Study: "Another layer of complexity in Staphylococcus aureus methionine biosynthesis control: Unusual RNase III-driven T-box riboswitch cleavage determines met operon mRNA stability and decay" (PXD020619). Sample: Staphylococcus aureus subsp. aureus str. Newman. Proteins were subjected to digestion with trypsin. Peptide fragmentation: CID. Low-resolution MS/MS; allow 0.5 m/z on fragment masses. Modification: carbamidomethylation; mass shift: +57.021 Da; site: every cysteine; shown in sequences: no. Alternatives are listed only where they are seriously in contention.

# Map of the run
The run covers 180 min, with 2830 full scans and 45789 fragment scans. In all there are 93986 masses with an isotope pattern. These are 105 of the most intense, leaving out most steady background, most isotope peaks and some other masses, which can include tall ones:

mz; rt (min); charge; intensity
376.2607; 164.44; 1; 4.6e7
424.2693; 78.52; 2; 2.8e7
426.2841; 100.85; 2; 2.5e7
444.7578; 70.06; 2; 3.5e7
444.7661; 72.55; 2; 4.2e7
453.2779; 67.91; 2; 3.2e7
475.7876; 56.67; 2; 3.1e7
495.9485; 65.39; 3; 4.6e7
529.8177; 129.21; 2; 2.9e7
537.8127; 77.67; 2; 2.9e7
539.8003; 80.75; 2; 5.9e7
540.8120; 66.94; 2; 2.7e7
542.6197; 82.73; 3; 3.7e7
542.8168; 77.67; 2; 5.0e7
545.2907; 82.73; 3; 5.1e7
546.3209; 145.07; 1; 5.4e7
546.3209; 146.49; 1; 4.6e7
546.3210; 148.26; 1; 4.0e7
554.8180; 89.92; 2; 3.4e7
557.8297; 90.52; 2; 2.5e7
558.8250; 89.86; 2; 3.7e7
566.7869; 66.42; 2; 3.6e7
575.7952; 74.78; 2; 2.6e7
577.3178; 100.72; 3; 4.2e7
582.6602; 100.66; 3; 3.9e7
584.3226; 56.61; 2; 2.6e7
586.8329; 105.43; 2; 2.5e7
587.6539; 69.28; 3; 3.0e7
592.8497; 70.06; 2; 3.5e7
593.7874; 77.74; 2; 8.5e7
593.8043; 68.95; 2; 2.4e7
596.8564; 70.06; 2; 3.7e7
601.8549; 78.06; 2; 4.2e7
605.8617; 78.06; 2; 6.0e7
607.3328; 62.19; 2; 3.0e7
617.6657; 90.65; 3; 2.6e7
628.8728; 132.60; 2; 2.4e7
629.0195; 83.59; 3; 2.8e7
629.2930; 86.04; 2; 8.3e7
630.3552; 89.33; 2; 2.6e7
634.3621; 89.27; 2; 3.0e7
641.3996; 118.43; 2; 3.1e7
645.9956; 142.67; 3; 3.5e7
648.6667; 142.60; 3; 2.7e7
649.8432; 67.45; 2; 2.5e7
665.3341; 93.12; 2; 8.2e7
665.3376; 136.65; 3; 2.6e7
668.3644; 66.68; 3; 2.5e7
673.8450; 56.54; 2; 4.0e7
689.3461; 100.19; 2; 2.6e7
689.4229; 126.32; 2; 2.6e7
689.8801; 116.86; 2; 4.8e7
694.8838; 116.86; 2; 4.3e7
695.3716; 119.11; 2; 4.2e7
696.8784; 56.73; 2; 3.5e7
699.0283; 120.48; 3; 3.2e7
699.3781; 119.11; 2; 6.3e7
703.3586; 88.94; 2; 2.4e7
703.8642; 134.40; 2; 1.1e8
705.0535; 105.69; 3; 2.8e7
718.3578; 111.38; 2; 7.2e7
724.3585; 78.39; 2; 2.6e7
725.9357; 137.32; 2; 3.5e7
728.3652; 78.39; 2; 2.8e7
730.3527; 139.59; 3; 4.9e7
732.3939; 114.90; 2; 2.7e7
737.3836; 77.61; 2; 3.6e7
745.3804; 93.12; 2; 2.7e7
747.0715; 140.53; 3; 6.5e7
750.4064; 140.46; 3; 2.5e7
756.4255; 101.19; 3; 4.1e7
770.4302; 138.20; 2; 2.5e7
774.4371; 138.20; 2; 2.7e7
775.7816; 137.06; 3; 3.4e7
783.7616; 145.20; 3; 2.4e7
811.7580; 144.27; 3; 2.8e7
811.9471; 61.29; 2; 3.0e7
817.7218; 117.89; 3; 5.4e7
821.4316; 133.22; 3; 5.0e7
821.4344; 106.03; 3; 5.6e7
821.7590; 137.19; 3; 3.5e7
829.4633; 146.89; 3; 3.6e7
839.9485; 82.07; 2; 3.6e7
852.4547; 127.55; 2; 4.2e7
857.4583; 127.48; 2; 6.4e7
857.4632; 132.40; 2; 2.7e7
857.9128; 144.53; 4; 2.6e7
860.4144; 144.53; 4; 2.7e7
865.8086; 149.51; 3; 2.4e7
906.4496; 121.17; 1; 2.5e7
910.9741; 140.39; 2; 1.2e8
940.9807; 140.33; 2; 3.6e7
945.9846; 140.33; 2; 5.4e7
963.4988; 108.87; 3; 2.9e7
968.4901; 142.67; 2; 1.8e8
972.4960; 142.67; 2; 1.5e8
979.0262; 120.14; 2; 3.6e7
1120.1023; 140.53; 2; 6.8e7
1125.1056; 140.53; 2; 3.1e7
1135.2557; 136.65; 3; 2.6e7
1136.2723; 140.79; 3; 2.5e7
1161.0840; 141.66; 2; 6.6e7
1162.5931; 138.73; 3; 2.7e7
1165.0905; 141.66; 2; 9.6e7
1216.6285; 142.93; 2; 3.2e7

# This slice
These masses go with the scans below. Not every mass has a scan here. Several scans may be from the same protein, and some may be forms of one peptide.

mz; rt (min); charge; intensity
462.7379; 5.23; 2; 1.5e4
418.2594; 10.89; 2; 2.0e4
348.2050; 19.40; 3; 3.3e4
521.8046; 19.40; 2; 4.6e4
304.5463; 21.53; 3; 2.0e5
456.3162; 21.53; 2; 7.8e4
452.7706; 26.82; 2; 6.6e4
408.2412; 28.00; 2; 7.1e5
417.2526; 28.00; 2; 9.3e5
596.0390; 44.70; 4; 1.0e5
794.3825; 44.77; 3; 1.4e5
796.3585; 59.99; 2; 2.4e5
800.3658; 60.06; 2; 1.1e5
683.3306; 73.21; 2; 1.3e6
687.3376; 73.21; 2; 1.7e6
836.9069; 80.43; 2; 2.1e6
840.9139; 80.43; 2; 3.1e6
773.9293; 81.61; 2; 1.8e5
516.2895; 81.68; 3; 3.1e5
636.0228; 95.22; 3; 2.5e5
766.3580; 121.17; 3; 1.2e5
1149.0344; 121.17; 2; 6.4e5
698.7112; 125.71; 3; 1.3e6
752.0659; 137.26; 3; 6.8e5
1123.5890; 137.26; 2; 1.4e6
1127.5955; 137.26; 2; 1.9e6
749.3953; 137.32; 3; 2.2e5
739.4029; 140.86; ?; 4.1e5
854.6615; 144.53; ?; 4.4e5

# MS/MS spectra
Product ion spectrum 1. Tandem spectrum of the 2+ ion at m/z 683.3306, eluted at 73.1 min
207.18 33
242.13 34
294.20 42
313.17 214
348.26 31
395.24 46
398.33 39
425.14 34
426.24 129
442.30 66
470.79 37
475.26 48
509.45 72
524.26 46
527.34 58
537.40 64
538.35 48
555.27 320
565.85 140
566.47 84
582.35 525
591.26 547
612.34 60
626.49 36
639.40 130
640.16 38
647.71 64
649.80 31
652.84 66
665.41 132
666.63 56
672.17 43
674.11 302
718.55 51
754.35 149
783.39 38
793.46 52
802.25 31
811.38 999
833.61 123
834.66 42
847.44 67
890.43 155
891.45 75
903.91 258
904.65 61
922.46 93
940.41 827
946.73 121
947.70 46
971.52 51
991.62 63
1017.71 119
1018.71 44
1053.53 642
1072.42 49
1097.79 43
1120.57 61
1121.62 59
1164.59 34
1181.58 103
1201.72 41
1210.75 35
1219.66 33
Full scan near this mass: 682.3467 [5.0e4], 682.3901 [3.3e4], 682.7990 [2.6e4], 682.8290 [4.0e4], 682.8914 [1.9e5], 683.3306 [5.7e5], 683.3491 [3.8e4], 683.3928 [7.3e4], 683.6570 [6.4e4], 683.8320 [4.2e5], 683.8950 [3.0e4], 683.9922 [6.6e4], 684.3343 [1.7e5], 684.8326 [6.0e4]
Sequences that fit:
1. ALQIEGDDETFK (confidence 99%)
Identified fragments:
* 811.38 = y7
* 940.41 = y8
* 1053.53 = y9
* 591.26 = y10^2
* 582.35 = y10-18^2
* 555.27 = b5
* 674.11 = parent-18^2
* 313.17 = b3
* 754.35 = y6
* 639.40 = y5
* 426.24 = b4
* 1181.58 = y10
* 922.46 = y8-18
* 537.40 = b5-18
* 612.34 = b6
* 971.52 = b9
* 1072.42 = b10
* 524.26 = y4
* 395.24 = y3
* 294.20 = y2
* 398.33 = a4
* 470.79 = y8^2
* 1164.59 = y10-17
* 1219.66 = b11

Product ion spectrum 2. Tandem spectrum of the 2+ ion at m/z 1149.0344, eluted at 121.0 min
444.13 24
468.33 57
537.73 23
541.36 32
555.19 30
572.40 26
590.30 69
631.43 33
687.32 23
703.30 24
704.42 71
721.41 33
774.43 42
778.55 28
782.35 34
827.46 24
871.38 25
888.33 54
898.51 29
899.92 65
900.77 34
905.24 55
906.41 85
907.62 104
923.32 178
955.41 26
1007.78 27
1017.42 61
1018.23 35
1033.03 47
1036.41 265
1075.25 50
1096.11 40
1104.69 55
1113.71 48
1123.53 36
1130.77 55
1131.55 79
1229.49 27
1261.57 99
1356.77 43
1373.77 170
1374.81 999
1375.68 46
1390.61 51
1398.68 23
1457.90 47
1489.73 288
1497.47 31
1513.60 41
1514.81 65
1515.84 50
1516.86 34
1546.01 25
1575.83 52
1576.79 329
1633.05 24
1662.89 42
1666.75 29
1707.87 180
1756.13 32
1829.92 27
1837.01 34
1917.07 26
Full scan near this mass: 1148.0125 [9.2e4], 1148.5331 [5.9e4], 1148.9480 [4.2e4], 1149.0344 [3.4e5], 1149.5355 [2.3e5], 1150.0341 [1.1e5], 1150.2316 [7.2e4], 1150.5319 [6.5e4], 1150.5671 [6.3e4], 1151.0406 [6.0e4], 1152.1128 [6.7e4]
Sequences that fit:
1. TMNNEMSDPQIEEFYTIVK[Label:13C(6)15N(2)] (confidence 99%)
Identified fragments:
* 1374.81 = y11
* 1576.79 = y13
* 1489.73 = y12
* 1036.41 = y8
* 1707.87 = y14
* 923.32 = b8
* 907.62 = y7
* 1261.57 = b11
* 906.41 = b8-17
* 590.30 = b5
* 468.33 = y4
* 1390.61 = b12
* 1033.03 = y17^2
* 1375.68 = y11 iso1
* 1356.77 = y11-18
* 1837.01 = y15
* 721.41 = b6
* 631.43 = y5
* 1666.75 = b14
* 778.55 = y6
* 444.13 = b4-17
* 703.30 = b6-18

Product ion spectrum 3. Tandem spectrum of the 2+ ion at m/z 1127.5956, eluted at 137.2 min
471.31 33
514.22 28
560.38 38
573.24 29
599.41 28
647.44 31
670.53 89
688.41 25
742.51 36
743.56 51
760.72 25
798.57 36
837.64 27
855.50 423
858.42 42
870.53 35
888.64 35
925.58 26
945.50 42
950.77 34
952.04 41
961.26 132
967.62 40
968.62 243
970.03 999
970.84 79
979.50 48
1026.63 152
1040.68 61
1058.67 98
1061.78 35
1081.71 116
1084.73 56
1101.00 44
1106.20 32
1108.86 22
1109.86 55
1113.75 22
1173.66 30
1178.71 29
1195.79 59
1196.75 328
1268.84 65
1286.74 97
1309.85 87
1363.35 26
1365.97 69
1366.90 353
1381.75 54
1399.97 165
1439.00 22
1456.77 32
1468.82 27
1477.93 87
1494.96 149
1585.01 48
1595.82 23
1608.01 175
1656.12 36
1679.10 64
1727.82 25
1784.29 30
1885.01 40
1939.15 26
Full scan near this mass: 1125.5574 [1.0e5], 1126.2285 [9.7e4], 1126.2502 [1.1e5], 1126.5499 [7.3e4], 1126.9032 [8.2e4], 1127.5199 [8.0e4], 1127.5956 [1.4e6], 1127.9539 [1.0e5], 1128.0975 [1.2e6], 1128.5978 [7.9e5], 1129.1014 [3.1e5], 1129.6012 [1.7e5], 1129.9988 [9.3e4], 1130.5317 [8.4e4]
Sequences that fit:
1. DSIPYALQGIDILGQAQTGTGK[Label:13C(6)15N(2)] (confidence 99%)
Identified fragments:
* 970.03 = y19^2
* 855.50 = y9
* 1366.90 = y14
* 1196.75 = y12
* 968.62 = y10
* 1608.01 = y16
* 1399.97 = b13
* 1026.63 = y20^2
* 1494.96 = y15
* 961.26 = y19-18^2
* 1081.71 = y11
* 1058.67 = b10
* 1286.74 = b12
* 670.53 = y7
* 1309.85 = y13
* 1477.93 = y15-17
* 1268.84 = b12-18
* 1679.10 = y17
* 1040.68 = b10-18
* 1381.75 = b13-18
* 1585.01 = b15
* 945.50 = b9
* 1885.01 = b18
* 742.51 = b7-18
* 1656.12 = b16
* 798.57 = y8
* 888.64 = b8
* 870.53 = b8-18
* 471.31 = y5
* 1456.77 = b14
* 647.44 = b6
* 1173.66 = b11
* 1178.71 = y12-18
* 599.41 = y6
* 837.64 = y9-18
* 1939.15 = y19
* 1439.00 = b14-18

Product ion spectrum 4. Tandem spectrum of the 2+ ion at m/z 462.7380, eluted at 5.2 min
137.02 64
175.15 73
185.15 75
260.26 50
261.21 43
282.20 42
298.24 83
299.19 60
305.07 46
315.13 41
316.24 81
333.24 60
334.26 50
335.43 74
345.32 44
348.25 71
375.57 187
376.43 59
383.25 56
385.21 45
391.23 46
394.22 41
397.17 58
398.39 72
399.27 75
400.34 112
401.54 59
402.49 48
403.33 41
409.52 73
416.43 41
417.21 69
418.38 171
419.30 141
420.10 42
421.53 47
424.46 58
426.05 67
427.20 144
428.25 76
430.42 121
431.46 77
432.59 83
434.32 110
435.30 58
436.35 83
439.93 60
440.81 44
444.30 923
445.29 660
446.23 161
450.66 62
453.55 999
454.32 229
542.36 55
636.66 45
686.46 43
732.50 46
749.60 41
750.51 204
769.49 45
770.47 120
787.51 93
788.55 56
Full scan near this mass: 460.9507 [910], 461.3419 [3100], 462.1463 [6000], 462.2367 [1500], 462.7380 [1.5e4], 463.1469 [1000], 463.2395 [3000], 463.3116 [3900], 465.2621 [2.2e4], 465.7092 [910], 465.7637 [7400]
Sequences that fit:
1. SSGGSR[Label:13C(6)15N(4)]PMK[Label:13C(6)15N(2)] (confidence 98%)
Identified fragments:
* 453.55 = parent-18^2
* 750.51 = y7
* 375.57 = y7^2
* 770.47 = b8
* 175.15 = b2
* 383.25 = y3
* 542.36 = b6

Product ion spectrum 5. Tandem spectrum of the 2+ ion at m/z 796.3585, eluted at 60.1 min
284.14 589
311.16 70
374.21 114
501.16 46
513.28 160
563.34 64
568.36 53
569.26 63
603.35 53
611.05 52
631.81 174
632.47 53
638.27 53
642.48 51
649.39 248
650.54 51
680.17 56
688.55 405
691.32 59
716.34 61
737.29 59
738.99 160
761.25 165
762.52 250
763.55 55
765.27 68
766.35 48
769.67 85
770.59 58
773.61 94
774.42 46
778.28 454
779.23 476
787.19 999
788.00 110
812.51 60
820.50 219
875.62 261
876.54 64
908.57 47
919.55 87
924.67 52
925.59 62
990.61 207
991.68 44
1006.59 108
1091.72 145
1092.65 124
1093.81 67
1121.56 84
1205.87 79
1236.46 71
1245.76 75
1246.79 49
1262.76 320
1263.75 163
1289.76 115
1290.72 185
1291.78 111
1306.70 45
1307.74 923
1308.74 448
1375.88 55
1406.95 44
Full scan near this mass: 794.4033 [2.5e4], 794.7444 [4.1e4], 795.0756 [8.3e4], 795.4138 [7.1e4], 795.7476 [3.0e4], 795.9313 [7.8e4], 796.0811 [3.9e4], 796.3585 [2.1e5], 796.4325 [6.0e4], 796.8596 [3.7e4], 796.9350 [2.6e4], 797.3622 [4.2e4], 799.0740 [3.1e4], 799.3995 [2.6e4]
Sequences that fit:
1. QNIDDSVEQAEESK (confidence 90%)
Identified fragments:
* 787.19 = parent-18^2
* 820.50 = y7
* 1006.59 = y9
* 919.55 = y8
* 1121.56 = y10
* 1236.46 = y11
* 563.34 = y5
* 569.26 = b5-17
* 691.32 = y6
* 568.36 = b5-18

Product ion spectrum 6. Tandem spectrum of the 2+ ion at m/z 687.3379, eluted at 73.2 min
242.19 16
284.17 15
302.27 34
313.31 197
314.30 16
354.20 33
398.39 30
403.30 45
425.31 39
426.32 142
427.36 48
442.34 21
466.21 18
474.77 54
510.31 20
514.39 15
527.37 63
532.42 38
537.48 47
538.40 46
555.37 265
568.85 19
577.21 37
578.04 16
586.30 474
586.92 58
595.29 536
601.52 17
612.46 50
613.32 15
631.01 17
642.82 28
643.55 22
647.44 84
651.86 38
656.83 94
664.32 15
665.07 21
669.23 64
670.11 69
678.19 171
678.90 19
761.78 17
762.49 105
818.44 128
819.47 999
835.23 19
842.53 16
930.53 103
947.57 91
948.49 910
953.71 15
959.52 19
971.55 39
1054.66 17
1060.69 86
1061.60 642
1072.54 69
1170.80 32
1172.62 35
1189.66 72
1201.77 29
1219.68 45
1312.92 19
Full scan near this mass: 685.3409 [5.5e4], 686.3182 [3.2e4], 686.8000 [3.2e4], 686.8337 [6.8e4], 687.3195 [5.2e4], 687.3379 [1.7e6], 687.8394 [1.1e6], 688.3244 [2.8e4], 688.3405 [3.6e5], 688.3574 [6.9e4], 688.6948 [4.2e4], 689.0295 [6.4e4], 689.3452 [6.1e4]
Compared with scan 1, the neutral mass is about 8.01 Da heavier. Recurring here: that scan's b3, b4, b5, b6, b9, b10 and b11. Shifted by that mass: that scan's y2 to 302.27, y3 to 403.30, y4 to 532.42, y5 to 647.44, y6 to 762.49.
Sequences that fit:
1. ALQIEGDDETFK[Label:13C(6)15N(2)] (confidence 99%)
Identified fragments:
* 819.47 = y7
* 948.49 = y8
* 1061.60 = y9
* 595.29 = y10^2
* 586.30 = y10-18^2
* 555.37 = b5
* 313.31 = b3
* 678.19 = parent-18^2
* 426.32 = b4
* 762.49 = y6
* 930.53 = y8-18
* 647.44 = y5
* 1189.66 = y10
* 1072.54 = b10
* 527.37 = a5
* 474.77 = y8^2
* 612.46 = b6
* 427.36 = b4 iso1
* 537.48 = b5-18
* 403.30 = y3
* 1219.68 = b11
* 971.55 = b9
* 532.42 = y4
* 651.86 = y11^2
* 1172.62 = y10-17
* 302.27 = y2
* 398.39 = a4
* 1201.77 = b11-18
* 842.53 = b8
* 613.32 = b6 iso1

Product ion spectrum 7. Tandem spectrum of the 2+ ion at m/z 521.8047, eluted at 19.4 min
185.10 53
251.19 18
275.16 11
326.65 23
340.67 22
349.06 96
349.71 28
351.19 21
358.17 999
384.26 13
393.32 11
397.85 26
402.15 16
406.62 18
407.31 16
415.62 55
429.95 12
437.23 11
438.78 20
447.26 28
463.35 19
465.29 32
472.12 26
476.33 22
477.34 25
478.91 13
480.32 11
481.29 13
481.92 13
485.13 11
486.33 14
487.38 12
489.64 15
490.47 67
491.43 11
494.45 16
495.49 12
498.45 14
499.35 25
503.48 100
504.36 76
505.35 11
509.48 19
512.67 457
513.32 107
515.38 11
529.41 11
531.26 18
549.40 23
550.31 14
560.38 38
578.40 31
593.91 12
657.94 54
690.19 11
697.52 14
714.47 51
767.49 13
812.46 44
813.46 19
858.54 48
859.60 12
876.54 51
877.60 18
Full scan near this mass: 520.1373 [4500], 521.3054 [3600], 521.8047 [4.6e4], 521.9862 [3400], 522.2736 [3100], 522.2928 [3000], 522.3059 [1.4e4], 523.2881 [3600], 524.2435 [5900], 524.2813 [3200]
Sequences that fit:
1. VIDHLNR[Label:13C(6)15N(4)]R[Label:13C(6)15N(4)] (confidence 99%)
Identified fragments:
* 358.17 = y5^2
* 512.67 = parent-18^2
* 858.54 = b7
* 812.46 = y6-18
* 351.19 = y2
* 859.60 = b7 iso1

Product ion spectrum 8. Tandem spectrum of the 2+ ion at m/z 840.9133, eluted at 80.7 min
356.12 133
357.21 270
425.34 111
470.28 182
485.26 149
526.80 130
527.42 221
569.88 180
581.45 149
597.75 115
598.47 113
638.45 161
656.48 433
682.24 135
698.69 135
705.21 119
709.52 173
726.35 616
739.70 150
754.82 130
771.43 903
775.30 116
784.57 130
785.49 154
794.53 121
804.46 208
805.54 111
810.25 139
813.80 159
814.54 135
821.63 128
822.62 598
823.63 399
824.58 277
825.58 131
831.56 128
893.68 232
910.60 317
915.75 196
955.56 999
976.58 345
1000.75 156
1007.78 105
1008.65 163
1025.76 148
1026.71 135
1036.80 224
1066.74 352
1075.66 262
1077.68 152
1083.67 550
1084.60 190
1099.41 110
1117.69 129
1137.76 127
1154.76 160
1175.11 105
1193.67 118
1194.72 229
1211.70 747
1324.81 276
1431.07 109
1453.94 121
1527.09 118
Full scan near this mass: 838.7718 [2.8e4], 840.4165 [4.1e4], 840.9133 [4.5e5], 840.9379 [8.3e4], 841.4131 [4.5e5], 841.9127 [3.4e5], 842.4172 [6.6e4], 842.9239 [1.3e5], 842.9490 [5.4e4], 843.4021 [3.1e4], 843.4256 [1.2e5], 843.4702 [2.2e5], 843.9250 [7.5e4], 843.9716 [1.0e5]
Sequences that fit:
1. INELQQLADENEEK[Label:13C(6)15N(2)] (confidence 99%)
Identified fragments:
* 955.56 = y8
* 771.43 = y6
* 1211.70 = y10
* 726.35 = b6
* 822.62 = b7-17
* 1083.67 = y9
* 656.48 = y5
* 823.63 = b7-17 iso1
* 910.60 = b8
* 1324.81 = y11
* 357.21 = b3
* 893.68 = b8-17
* 1194.72 = y10-17
* 527.42 = y4
* 1084.60 = y9 iso1
* 470.28 = b4
* 709.52 = b6-17
* 1008.65 = b9-17
* 638.45 = y5-18
* 1154.76 = b10
* 581.45 = b5-17
* 1025.76 = b9
* 784.57 = y13^2
* 821.63 = b7-18
* 1137.76 = b10-17
* 1453.94 = y12
* 1193.67 = y10-18
* 598.47 = b5

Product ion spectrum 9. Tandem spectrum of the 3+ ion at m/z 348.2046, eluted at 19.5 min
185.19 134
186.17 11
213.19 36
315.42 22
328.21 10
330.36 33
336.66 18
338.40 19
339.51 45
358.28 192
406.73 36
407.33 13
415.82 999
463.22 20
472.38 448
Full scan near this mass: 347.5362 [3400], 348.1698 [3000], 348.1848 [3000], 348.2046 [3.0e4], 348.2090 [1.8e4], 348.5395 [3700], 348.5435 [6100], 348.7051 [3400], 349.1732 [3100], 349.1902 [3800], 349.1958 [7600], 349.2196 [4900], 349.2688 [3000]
Sequences that fit:
1. VIDHLNR[Label:13C(6)15N(4)]R[Label:13C(6)15N(4)] (confidence 95%)
Identified fragments:
* 415.82 = y6^2
* 472.38 = y7^2
* 358.28 = y5^2
* 185.19 = y1
* 406.73 = y6-18^2
* 213.19 = b2
* 315.42 = y7^3

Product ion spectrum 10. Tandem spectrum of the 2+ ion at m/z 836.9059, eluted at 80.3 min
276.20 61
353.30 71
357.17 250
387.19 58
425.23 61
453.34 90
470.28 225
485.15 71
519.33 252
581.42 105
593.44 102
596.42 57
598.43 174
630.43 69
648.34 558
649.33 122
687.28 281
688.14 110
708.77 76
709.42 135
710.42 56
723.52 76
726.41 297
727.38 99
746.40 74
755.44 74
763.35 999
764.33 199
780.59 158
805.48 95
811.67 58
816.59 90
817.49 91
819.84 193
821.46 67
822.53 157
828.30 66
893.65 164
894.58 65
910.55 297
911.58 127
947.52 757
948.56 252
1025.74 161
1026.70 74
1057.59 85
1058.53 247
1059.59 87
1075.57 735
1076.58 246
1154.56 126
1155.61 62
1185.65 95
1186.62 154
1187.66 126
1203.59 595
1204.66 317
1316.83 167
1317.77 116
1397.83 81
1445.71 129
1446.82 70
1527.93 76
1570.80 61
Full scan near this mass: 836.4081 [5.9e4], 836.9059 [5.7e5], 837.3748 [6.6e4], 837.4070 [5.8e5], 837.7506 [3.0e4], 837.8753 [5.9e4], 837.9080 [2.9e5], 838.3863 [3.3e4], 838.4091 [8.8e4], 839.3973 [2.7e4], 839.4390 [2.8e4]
Compared with scan 8, this peptide measures about 8.01 Da lighter. The peaks in common include that scan's b3, b4, b5, b6, b8 and b10. Shifted by that mass: that scan's y4 to 519.33, y5 to 648.34, y6 to 763.35, y8 to 947.52, y9 to 1075.57.
Sequences that fit:
1. INELQQLADENEEK (confidence 99%)
Identified fragments:
* 763.35 = y6
* 947.52 = y8
* 1075.57 = y9
* 1203.59 = y10
* 648.34 = y5
* 1204.66 = y10 iso1
* 910.55 = b8
* 726.41 = b6
* 519.33 = y4
* 948.56 = y8 iso1
* 357.17 = b3
* 1058.53 = y9-17
* 1076.58 = y9 iso1
* 470.28 = b4
* 764.33 = y6 iso1
* 598.43 = b5
* 1316.83 = y11
* 780.59 = y13^2
* 822.53 = b7-17
* 1186.62 = y10-17
* 709.42 = b6-17
* 1445.71 = y12
* 911.58 = b8 iso1
* 1187.66 = y10-17 iso1
* 1154.56 = b10
* 649.33 = y5 iso1
* 1317.77 = y11 iso1
* 581.42 = b5-17
* 593.44 = y10-18^2
* 727.38 = b6 iso1
* 1185.65 = y10-18
* 453.34 = b4-17
* 1059.59 = y9-17 iso1
* 1057.59 = y9-18
* 1397.83 = b12
* 723.52 = y12^2
* 746.40 = y6-17
* 1446.82 = y12 iso1
* 630.43 = y5-18
* 821.46 = b7-18
* 1155.61 = b10 iso1
* 276.20 = y2
* 387.19 = y3-18
* 710.42 = b6-17 iso1

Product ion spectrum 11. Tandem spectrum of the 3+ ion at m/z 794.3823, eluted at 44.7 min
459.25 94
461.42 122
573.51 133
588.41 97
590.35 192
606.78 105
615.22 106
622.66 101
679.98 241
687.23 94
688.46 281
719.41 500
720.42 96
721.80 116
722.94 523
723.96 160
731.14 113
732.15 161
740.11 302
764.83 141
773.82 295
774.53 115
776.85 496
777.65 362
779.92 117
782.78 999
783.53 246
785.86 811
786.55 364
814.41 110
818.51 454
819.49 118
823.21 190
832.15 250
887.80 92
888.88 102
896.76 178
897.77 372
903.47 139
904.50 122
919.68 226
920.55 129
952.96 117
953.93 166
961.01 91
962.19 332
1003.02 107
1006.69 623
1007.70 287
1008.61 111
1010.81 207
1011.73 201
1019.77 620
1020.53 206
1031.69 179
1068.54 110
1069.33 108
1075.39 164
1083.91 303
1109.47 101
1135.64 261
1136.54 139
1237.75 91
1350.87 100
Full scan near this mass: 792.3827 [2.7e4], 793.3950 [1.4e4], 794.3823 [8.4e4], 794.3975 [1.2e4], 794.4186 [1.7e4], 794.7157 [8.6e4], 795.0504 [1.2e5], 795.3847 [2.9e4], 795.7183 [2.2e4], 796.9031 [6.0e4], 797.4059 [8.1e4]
Sequences that fit:
1. TNKDESVEKNTESTVEETNVK (confidence 99%)
Identified fragments:
* 782.78 = b14^2
* 1006.69 = y9
* 1019.77 = y18^2
* 722.94 = y19^3 or b13-18^2
* 719.41 = y6
* 818.51 = y7
* 897.77 = y16^2
* 962.19 = y17^2
* 1083.91 = y19^2
* 740.11 = y13^2
* 1007.70 = y9 iso1
* 688.46 = b12^2
* 1135.64 = y10
* 832.15 = b15^2
* 919.68 = y8
* 590.35 = y5
* 1031.69 = b9
* 896.76 = b16^2
* 732.15 = b13^2
* 1136.54 = y10 iso1
* 903.47 = b8
* 573.51 = b10^2
* 920.55 = y8 iso1
* 461.42 = y4
* 819.49 = y7 iso1
* 774.53 = b7
* 1068.54 = b19^2
* 588.41 = b5
* 720.42 = y6 iso1
* 459.25 = b4
* 961.01 = b17^2

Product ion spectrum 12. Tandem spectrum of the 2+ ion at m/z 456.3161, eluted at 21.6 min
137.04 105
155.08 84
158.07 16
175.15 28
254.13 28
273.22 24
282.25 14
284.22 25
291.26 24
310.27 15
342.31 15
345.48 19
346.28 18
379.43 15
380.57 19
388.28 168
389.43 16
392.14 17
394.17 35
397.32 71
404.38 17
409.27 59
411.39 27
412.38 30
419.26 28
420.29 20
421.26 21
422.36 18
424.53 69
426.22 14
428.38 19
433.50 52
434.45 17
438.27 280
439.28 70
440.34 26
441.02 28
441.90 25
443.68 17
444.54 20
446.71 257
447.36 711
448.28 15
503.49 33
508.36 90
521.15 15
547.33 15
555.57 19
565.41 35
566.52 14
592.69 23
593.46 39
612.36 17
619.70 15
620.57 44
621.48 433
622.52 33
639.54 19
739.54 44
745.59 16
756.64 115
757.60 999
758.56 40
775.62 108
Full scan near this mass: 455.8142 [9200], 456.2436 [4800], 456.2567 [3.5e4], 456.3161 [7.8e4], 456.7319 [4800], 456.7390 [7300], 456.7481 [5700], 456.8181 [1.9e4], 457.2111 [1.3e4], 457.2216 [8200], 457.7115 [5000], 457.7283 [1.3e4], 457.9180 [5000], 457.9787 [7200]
Sequences that fit:
1. R[Label:13C(6)15N(4)]LEVLK[Label:13C(6)15N(2)]K[Label:13C(6)15N(2)] (confidence 98%)
Identified fragments:
* 757.60 = b6
* 447.36 = parent-18^2
* 621.48 = b5
* 508.36 = b4
* 155.08 = y1
* 409.27 = b3
* 739.54 = b6-18
* 758.56 = b6 iso1
* 593.46 = a5
* 622.52 = b5 iso1
* 503.49 = y4
* 291.26 = y2
* 273.22 = y2-18

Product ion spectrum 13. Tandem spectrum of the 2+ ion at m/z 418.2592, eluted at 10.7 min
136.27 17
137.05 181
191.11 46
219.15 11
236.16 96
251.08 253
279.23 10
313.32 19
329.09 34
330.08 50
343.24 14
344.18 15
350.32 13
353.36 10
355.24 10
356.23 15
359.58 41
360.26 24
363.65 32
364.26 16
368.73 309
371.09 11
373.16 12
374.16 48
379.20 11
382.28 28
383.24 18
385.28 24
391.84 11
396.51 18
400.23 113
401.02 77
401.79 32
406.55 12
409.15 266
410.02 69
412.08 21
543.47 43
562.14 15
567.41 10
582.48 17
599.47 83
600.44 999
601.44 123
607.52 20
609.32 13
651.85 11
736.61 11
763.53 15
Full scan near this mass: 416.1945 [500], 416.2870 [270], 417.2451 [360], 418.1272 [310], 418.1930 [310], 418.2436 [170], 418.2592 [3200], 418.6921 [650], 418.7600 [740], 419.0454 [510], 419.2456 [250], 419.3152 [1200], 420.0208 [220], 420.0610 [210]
Sequences that fit:
1. VK[Label:13C(6)15N(2)]GGTVTR[Label:13C(6)15N(4)] (confidence 99%)
Identified fragments:
* 600.44 = y6
* 368.73 = y7^2
* 409.15 = parent-18^2
* 601.44 = y6 iso1
* 236.16 = b2
* 543.47 = y5
* 385.28 = y3

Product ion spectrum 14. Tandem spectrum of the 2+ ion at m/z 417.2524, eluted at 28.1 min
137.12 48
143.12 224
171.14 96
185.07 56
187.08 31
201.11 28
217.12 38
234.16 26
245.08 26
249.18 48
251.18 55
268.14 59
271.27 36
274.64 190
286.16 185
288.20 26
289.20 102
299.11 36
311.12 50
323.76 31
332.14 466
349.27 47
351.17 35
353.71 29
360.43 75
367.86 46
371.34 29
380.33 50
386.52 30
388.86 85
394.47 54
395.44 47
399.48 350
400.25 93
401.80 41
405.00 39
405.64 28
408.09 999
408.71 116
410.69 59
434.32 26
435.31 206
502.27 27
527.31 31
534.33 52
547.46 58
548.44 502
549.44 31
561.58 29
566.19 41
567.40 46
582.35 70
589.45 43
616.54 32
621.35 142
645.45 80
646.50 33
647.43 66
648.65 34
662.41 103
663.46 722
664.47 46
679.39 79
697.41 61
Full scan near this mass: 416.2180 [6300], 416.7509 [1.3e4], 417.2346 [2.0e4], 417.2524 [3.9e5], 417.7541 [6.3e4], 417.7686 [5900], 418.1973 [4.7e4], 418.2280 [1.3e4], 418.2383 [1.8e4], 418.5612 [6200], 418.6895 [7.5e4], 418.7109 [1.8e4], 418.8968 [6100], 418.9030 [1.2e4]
Sequences that fit:
1. GIDINR[Label:13C(6)15N(4)]K[Label:13C(6)15N(2)] (confidence 98%)
Identified fragments:
* 408.09 = parent-18^2
* 663.46 = y5
* 548.44 = y4
* 332.14 = y5^2
* 143.12 = a2
* 435.31 = y3
* 274.64 = y4^2
* 286.16 = b3
* 662.41 = b6-17
* 171.14 = b2
* 388.86 = y6^2
* 645.45 = y5-18
* 679.39 = b6
* 268.14 = b3-18
* 137.12 = y1-18
* 664.47 = y5 iso1
* 646.50 = y5-18 iso1
* 549.44 = y4 iso1

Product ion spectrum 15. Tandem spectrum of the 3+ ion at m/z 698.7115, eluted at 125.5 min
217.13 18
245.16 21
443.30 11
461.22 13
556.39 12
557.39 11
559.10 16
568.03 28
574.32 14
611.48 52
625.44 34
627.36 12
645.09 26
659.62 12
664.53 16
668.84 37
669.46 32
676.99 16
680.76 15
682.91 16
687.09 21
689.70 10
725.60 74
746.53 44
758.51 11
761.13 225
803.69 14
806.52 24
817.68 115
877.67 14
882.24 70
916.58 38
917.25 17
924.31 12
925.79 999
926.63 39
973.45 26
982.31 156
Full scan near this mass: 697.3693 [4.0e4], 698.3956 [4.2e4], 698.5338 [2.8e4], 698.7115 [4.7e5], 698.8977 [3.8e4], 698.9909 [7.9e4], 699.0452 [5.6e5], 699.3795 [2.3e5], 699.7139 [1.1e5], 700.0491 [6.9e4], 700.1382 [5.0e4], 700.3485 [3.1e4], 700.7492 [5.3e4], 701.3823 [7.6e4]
Sequences that fit:
1. MLSEIAISDEKAFAQLVTK (confidence 99%)
Identified fragments:
* 925.79 = y17^2
* 761.13 = y14^2
* 982.31 = y18^2
* 817.68 = y15^2
* 725.60 = y13^2
* 882.24 = y16^2
* 916.58 = y17-18^2
* 668.84 = y12^2
* 625.44 = y11^2
* 568.03 = y10^2
* 645.09 = b12^2
* 806.52 = y7
* 245.16 = b2

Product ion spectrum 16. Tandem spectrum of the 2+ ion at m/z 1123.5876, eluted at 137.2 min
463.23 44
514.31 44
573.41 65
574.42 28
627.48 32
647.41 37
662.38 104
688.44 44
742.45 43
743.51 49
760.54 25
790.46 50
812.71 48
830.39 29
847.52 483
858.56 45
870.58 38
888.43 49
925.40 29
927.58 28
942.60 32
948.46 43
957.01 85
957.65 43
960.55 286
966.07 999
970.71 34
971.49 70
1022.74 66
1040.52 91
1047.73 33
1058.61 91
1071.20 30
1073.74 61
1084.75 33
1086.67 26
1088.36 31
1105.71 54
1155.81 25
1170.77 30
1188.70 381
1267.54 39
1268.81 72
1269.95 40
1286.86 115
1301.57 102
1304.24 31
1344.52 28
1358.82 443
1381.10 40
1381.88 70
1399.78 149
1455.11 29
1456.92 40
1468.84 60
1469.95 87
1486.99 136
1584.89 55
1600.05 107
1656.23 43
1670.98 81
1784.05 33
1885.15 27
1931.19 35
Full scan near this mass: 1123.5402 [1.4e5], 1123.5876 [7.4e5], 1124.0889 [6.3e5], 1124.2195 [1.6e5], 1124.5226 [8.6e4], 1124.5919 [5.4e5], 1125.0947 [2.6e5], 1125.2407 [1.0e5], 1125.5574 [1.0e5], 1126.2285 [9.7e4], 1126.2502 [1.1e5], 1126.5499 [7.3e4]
Compared with scan 3, this peptide measures about 8.02 Da lighter. Shared peaks include that scan's b6, b8, b10, b12, b13, b14, b15 and b18. Moved by the same mass: scan 3's y5 to 463.23, y7 to 662.38, y8 to 790.46, y9 to 847.52, y10 to 960.55.
Sequences that fit:
1. DSIPYALQGIDILGQAQTGTGK (confidence 99%)
Identified fragments:
* 966.07 = y19^2
* 847.52 = y9
* 1358.82 = y14
* 1188.70 = y12
* 960.55 = y10
* 1399.78 = b13
* 1486.99 = y15
* 1286.86 = b12
* 1600.05 = y16
* 662.38 = y7
* 1058.61 = b10
* 1040.52 = b10-18
* 1469.95 = y15-17
* 957.01 = y19-18^2
* 1670.98 = y17
* 1268.81 = b12-18
* 1381.88 = b13-18
* 1022.74 = y20^2
* 573.41 = y6-18
* 1073.74 = y11
* 1468.84 = y15-18
* 1584.89 = b15
* 790.46 = y8
* 888.43 = b8
* 463.23 = y5
* 742.45 = b7-18
* 1456.92 = b14
* 1269.95 = b12-18 iso1
* 870.58 = b8-18
* 647.41 = b6
* 1931.19 = y19
* 1784.05 = b17
* 942.60 = y10-18
* 1170.77 = y12-18
* 830.39 = y9-17
* 927.58 = b9-18
* 1885.15 = b18
* 760.54 = b7

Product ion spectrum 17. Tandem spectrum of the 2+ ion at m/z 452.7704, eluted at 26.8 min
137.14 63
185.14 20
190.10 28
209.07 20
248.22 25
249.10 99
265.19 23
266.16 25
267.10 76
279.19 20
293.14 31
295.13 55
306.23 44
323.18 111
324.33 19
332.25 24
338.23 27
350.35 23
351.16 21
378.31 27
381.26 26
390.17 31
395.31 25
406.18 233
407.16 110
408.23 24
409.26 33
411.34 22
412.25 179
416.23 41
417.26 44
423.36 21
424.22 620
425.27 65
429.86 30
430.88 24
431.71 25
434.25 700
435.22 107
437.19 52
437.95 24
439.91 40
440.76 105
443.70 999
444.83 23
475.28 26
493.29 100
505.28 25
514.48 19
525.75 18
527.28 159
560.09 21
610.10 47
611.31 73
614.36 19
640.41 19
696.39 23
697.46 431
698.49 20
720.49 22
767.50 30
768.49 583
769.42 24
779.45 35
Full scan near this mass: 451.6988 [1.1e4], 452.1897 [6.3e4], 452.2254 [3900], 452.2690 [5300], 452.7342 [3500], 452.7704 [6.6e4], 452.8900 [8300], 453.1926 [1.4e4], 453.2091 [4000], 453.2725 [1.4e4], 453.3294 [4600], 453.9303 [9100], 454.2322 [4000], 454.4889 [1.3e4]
Sequences that fit:
1. K[Label:13C(6)15N(2)]AGIDINR[Label:13C(6)15N(4)] (confidence 99%)
Identified fragments:
* 443.70 = parent-18^2
* 768.49 = y7
* 697.46 = y6
* 412.25 = y3
* 527.28 = y4
* 493.29 = b5
* 190.10 = b2-18
* 378.31 = b4
* 475.28 = b5-18
* 248.22 = b3-17
* 395.31 = y3-17
* 769.42 = y7 iso1
* 265.19 = b3
* 720.49 = b7
* 185.14 = y1
* 698.49 = y6 iso1
* 640.41 = y5

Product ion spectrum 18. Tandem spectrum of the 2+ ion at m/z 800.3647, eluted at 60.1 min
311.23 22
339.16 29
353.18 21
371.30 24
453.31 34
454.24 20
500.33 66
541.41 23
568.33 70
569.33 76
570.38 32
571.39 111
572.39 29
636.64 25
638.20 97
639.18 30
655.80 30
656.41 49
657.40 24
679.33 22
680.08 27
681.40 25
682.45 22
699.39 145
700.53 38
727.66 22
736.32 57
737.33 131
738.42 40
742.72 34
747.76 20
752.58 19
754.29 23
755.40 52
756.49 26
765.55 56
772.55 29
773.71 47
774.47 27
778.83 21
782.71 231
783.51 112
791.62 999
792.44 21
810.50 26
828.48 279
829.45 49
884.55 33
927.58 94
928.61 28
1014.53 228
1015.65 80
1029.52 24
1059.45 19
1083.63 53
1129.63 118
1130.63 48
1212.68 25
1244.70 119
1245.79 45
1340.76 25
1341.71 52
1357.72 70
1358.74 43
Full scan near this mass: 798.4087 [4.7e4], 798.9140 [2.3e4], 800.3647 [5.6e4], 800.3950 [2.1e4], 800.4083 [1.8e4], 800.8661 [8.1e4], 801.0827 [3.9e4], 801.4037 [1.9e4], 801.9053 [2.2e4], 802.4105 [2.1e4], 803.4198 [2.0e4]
Against scan 5, this peptide measures about 8.01 Da heavier. Shifted by that mass: that scan's y5 to 571.39, y6 to 699.39, y7 to 828.48, y8 to 927.58, y9 to 1014.53.
Sequences that fit:
1. QNIDDSVEQAEESK[Label:13C(6)15N(2)] (confidence 99%)
Identified fragments:
* 791.62 = parent-18^2
* 828.48 = y7
* 1014.53 = y9
* 699.39 = y6
* 1244.70 = y11
* 1129.63 = y10
* 571.39 = y5
* 927.58 = y8
* 1015.65 = y9 iso1
* 569.33 = b5-17
* 1357.72 = y12
* 568.33 = b5-18
* 500.33 = y4
* 1083.63 = b10-17
* 755.40 = b7-17
* 1341.71 = b12-17
* 656.41 = b6-17
* 829.45 = y7 iso1
* 1130.63 = y10 iso1
* 1245.79 = y11 iso1
* 700.53 = y6 iso1
* 453.31 = b4-18
* 570.38 = b5-17 iso1
* 339.16 = b3-17
* 772.55 = b7
* 572.39 = y5 iso1
* 928.61 = y8 iso1
* 810.50 = y7-18
* 756.49 = b7-17 iso1
* 1212.68 = b11-17
* 681.40 = y6-18
* 1029.52 = b9
* 657.40 = b6-17 iso1
* 371.30 = y3
* 353.18 = y3-18

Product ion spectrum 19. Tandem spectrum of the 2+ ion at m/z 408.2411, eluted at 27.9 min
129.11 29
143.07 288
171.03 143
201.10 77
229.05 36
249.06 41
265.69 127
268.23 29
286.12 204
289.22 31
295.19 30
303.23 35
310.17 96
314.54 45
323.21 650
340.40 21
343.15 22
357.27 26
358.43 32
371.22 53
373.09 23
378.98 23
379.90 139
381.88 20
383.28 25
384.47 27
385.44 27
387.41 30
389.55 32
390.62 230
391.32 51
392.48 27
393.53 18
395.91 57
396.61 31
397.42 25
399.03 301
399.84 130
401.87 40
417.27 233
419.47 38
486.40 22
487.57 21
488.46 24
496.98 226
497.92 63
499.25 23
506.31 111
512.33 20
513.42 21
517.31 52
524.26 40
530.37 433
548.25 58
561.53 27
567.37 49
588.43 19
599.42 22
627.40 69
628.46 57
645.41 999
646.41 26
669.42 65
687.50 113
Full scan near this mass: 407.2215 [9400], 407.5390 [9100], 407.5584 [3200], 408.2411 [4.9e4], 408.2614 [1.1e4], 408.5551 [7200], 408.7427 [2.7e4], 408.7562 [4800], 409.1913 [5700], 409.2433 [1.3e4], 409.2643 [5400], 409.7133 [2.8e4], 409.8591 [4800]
Compared with scan 14, this peptide measures about 18.02 Da lighter. The peaks in common include that scan's b2 and b3. Shifted by that mass, divided by the ion's charge: that scan's y3 to 417.27, y4 to 530.37, y4^2 to 265.69, y5 to 645.41, y5^2 to 323.21.
Sequences that fit:
1. GIDINRK (confidence 98%)
Identified fragments:
* 645.41 = y5
* 323.21 = y5^2
* 530.37 = y4
* 399.03 = parent-18^2
* 143.07 = a2
* 417.27 = y3
* 286.12 = b3
* 171.03 = b2
* 379.90 = y6^2
* 265.69 = y4^2
* 627.40 = y5-18
* 669.42 = b6
* 303.23 = y2
* 268.23 = b3-18
* 129.11 = y1-18
* 646.41 = y5 iso1
* 512.33 = y4-18

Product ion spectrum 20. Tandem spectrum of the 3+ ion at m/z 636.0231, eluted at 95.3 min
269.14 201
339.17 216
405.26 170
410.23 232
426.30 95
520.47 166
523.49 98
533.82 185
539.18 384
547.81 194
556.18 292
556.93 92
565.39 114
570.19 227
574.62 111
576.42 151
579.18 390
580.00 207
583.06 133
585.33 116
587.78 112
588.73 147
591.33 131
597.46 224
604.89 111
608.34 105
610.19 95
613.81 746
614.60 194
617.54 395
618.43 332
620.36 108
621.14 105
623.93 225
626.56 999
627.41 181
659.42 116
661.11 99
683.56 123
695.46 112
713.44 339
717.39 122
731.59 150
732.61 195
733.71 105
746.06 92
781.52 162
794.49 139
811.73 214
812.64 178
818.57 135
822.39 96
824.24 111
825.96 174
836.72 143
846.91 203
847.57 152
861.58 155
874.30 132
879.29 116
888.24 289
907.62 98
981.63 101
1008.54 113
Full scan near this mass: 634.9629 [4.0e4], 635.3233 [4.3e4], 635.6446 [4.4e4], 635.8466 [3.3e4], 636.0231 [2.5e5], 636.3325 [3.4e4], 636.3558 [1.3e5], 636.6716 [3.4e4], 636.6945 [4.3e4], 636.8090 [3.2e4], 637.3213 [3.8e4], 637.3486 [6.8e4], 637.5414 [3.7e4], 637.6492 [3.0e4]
Sequences that fit:
1. FK[Label:13C(6)15N(2)]NDQINILVATDVAAR[Label:13C(6)15N(4)] (confidence 99%)
Identified fragments:
* 713.44 = y7
* 597.46 = b10^2
* 547.81 = b9^2
* 825.96 = b15^2
* 861.58 = b16^2
* 683.56 = b12^2
* 981.63 = b8
* 426.30 = y4

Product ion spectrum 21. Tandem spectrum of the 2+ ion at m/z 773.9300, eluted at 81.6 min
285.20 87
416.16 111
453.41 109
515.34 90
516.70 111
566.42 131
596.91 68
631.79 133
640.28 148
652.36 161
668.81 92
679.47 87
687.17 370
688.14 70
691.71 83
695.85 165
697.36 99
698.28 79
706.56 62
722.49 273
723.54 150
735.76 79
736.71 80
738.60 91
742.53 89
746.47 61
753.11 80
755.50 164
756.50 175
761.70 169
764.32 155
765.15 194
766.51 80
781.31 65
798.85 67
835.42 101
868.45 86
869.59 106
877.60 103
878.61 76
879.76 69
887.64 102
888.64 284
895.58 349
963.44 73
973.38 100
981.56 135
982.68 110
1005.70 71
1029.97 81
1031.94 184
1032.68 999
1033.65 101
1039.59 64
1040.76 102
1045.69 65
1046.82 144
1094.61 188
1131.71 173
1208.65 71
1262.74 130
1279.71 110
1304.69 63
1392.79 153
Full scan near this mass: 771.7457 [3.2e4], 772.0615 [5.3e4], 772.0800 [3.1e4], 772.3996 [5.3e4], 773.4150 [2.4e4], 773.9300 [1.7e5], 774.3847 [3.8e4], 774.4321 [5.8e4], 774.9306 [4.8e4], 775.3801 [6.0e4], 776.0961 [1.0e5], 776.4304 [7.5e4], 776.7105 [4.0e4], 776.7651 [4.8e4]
Sequences that fit:
1. GVQMVHESLINALK[Label:13C(6)15N(2)] (confidence 99%)
Identified fragments:
* 1032.68 = y9
* 687.17 = y12-18^2
* 895.58 = y8
* 765.15 = parent-18^2
* 1094.61 = b10
* 1131.71 = y10
* 695.85 = y12^2
* 652.36 = b6
* 1392.79 = b13
* 981.56 = b9
* 566.42 = y5
* 1262.74 = y11
* 416.16 = b4
* 1279.71 = b12
* 453.41 = y4
* 877.60 = y8-18
* 1033.65 = y9 iso1
* 515.34 = b5
* 679.47 = y6
* 285.20 = b3
* 868.45 = b8
* 766.51 = y7
* 963.44 = b9-18
* 1208.65 = b11
* 781.31 = b7

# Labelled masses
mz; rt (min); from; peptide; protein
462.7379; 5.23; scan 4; SSGGSR[Label:13C(6)15N(4)]PMK[Label:13C(6)15N(2)]; cshA
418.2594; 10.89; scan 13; VK[Label:13C(6)15N(2)]GGTVTR[Label:13C(6)15N(4)]; rplT
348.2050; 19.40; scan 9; VIDHLNR[Label:13C(6)15N(4)]R[Label:13C(6)15N(4)]; cshA
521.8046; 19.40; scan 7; VIDHLNR[Label:13C(6)15N(4)]R[Label:13C(6)15N(4)]; cshA
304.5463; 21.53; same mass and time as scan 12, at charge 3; R[Label:13C(6)15N(4)]LEVLK[Label:13C(6)15N(2)]K[Label:13C(6)15N(2)]; cshA
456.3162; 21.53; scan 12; R[Label:13C(6)15N(4)]LEVLK[Label:13C(6)15N(2)]K[Label:13C(6)15N(2)]; cshA
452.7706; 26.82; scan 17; K[Label:13C(6)15N(2)]AGIDINR[Label:13C(6)15N(4)]; rplT
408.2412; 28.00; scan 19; GIDINRK; rplT
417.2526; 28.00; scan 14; GIDINR[Label:13C(6)15N(4)]K[Label:13C(6)15N(2)]; rplT
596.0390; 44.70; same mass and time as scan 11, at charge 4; TNKDESVEKNTESTVEETNVK; grpE
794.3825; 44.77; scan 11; TNKDESVEKNTESTVEETNVK; grpE
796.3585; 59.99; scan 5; QNIDDSVEQAEESK; grpE
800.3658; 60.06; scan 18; QNIDDSVEQAEESK[Label:13C(6)15N(2)]; grpE
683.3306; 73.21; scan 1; ALQIEGDDETFK; grpE
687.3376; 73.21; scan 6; ALQIEGDDETFK[Label:13C(6)15N(2)]; grpE
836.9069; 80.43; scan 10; INELQQLADENEEK; grpE
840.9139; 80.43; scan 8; INELQQLADENEEK[Label:13C(6)15N(2)]; grpE
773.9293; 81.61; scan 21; GVQMVHESLINALK[Label:13C(6)15N(2)]; grpE
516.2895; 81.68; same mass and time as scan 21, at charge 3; GVQMVHESLINALK[Label:13C(6)15N(2)]; grpE
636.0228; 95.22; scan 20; FK[Label:13C(6)15N(2)]NDQINILVATDVAAR[Label:13C(6)15N(4)]; cshA
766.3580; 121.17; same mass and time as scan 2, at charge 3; TMNNEMSDPQIEEFYTIVK[Label:13C(6)15N(2)]; cshA
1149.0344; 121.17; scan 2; TMNNEMSDPQIEEFYTIVK[Label:13C(6)15N(2)]; cshA
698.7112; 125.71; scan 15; MLSEIAISDEKAFAQLVTK; rplT
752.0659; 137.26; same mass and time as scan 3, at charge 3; DSIPYALQGIDILGQAQTGTGK[Label:13C(6)15N(2)]; cshA
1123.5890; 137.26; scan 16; DSIPYALQGIDILGQAQTGTGK; cshA
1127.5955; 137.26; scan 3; DSIPYALQGIDILGQAQTGTGK[Label:13C(6)15N(2)]; cshA
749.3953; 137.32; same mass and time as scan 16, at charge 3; DSIPYALQGIDILGQAQTGTGK; cshA
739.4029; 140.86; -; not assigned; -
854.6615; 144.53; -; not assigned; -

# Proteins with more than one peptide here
- Scans 1, 5, 6, 8, 10, 11, 18 and 21: 5 peptides of Protein GrpE (grpE, A6QHC4). These scans cover residues 2-36, 63-76, 120-131 and 136-149 of its 208 residues.
- Scans 2, 3, 4, 7, 9, 12, 16 and 20: 6 peptides of DEAD-box ATP-dependent RNA helicase CshA (cshA, Q99SH6). These scans cover residues 31-52, 130-137, 205-223, 279-302 and 489-497 of its 506 residues.
- Scans 13, 14, 15, 17 and 19: 4 peptides of Large ribosomal subunit protein bL20 (rplT, A6QHL2). These scans cover residues 4-11 and 85-112 of its 118 residues.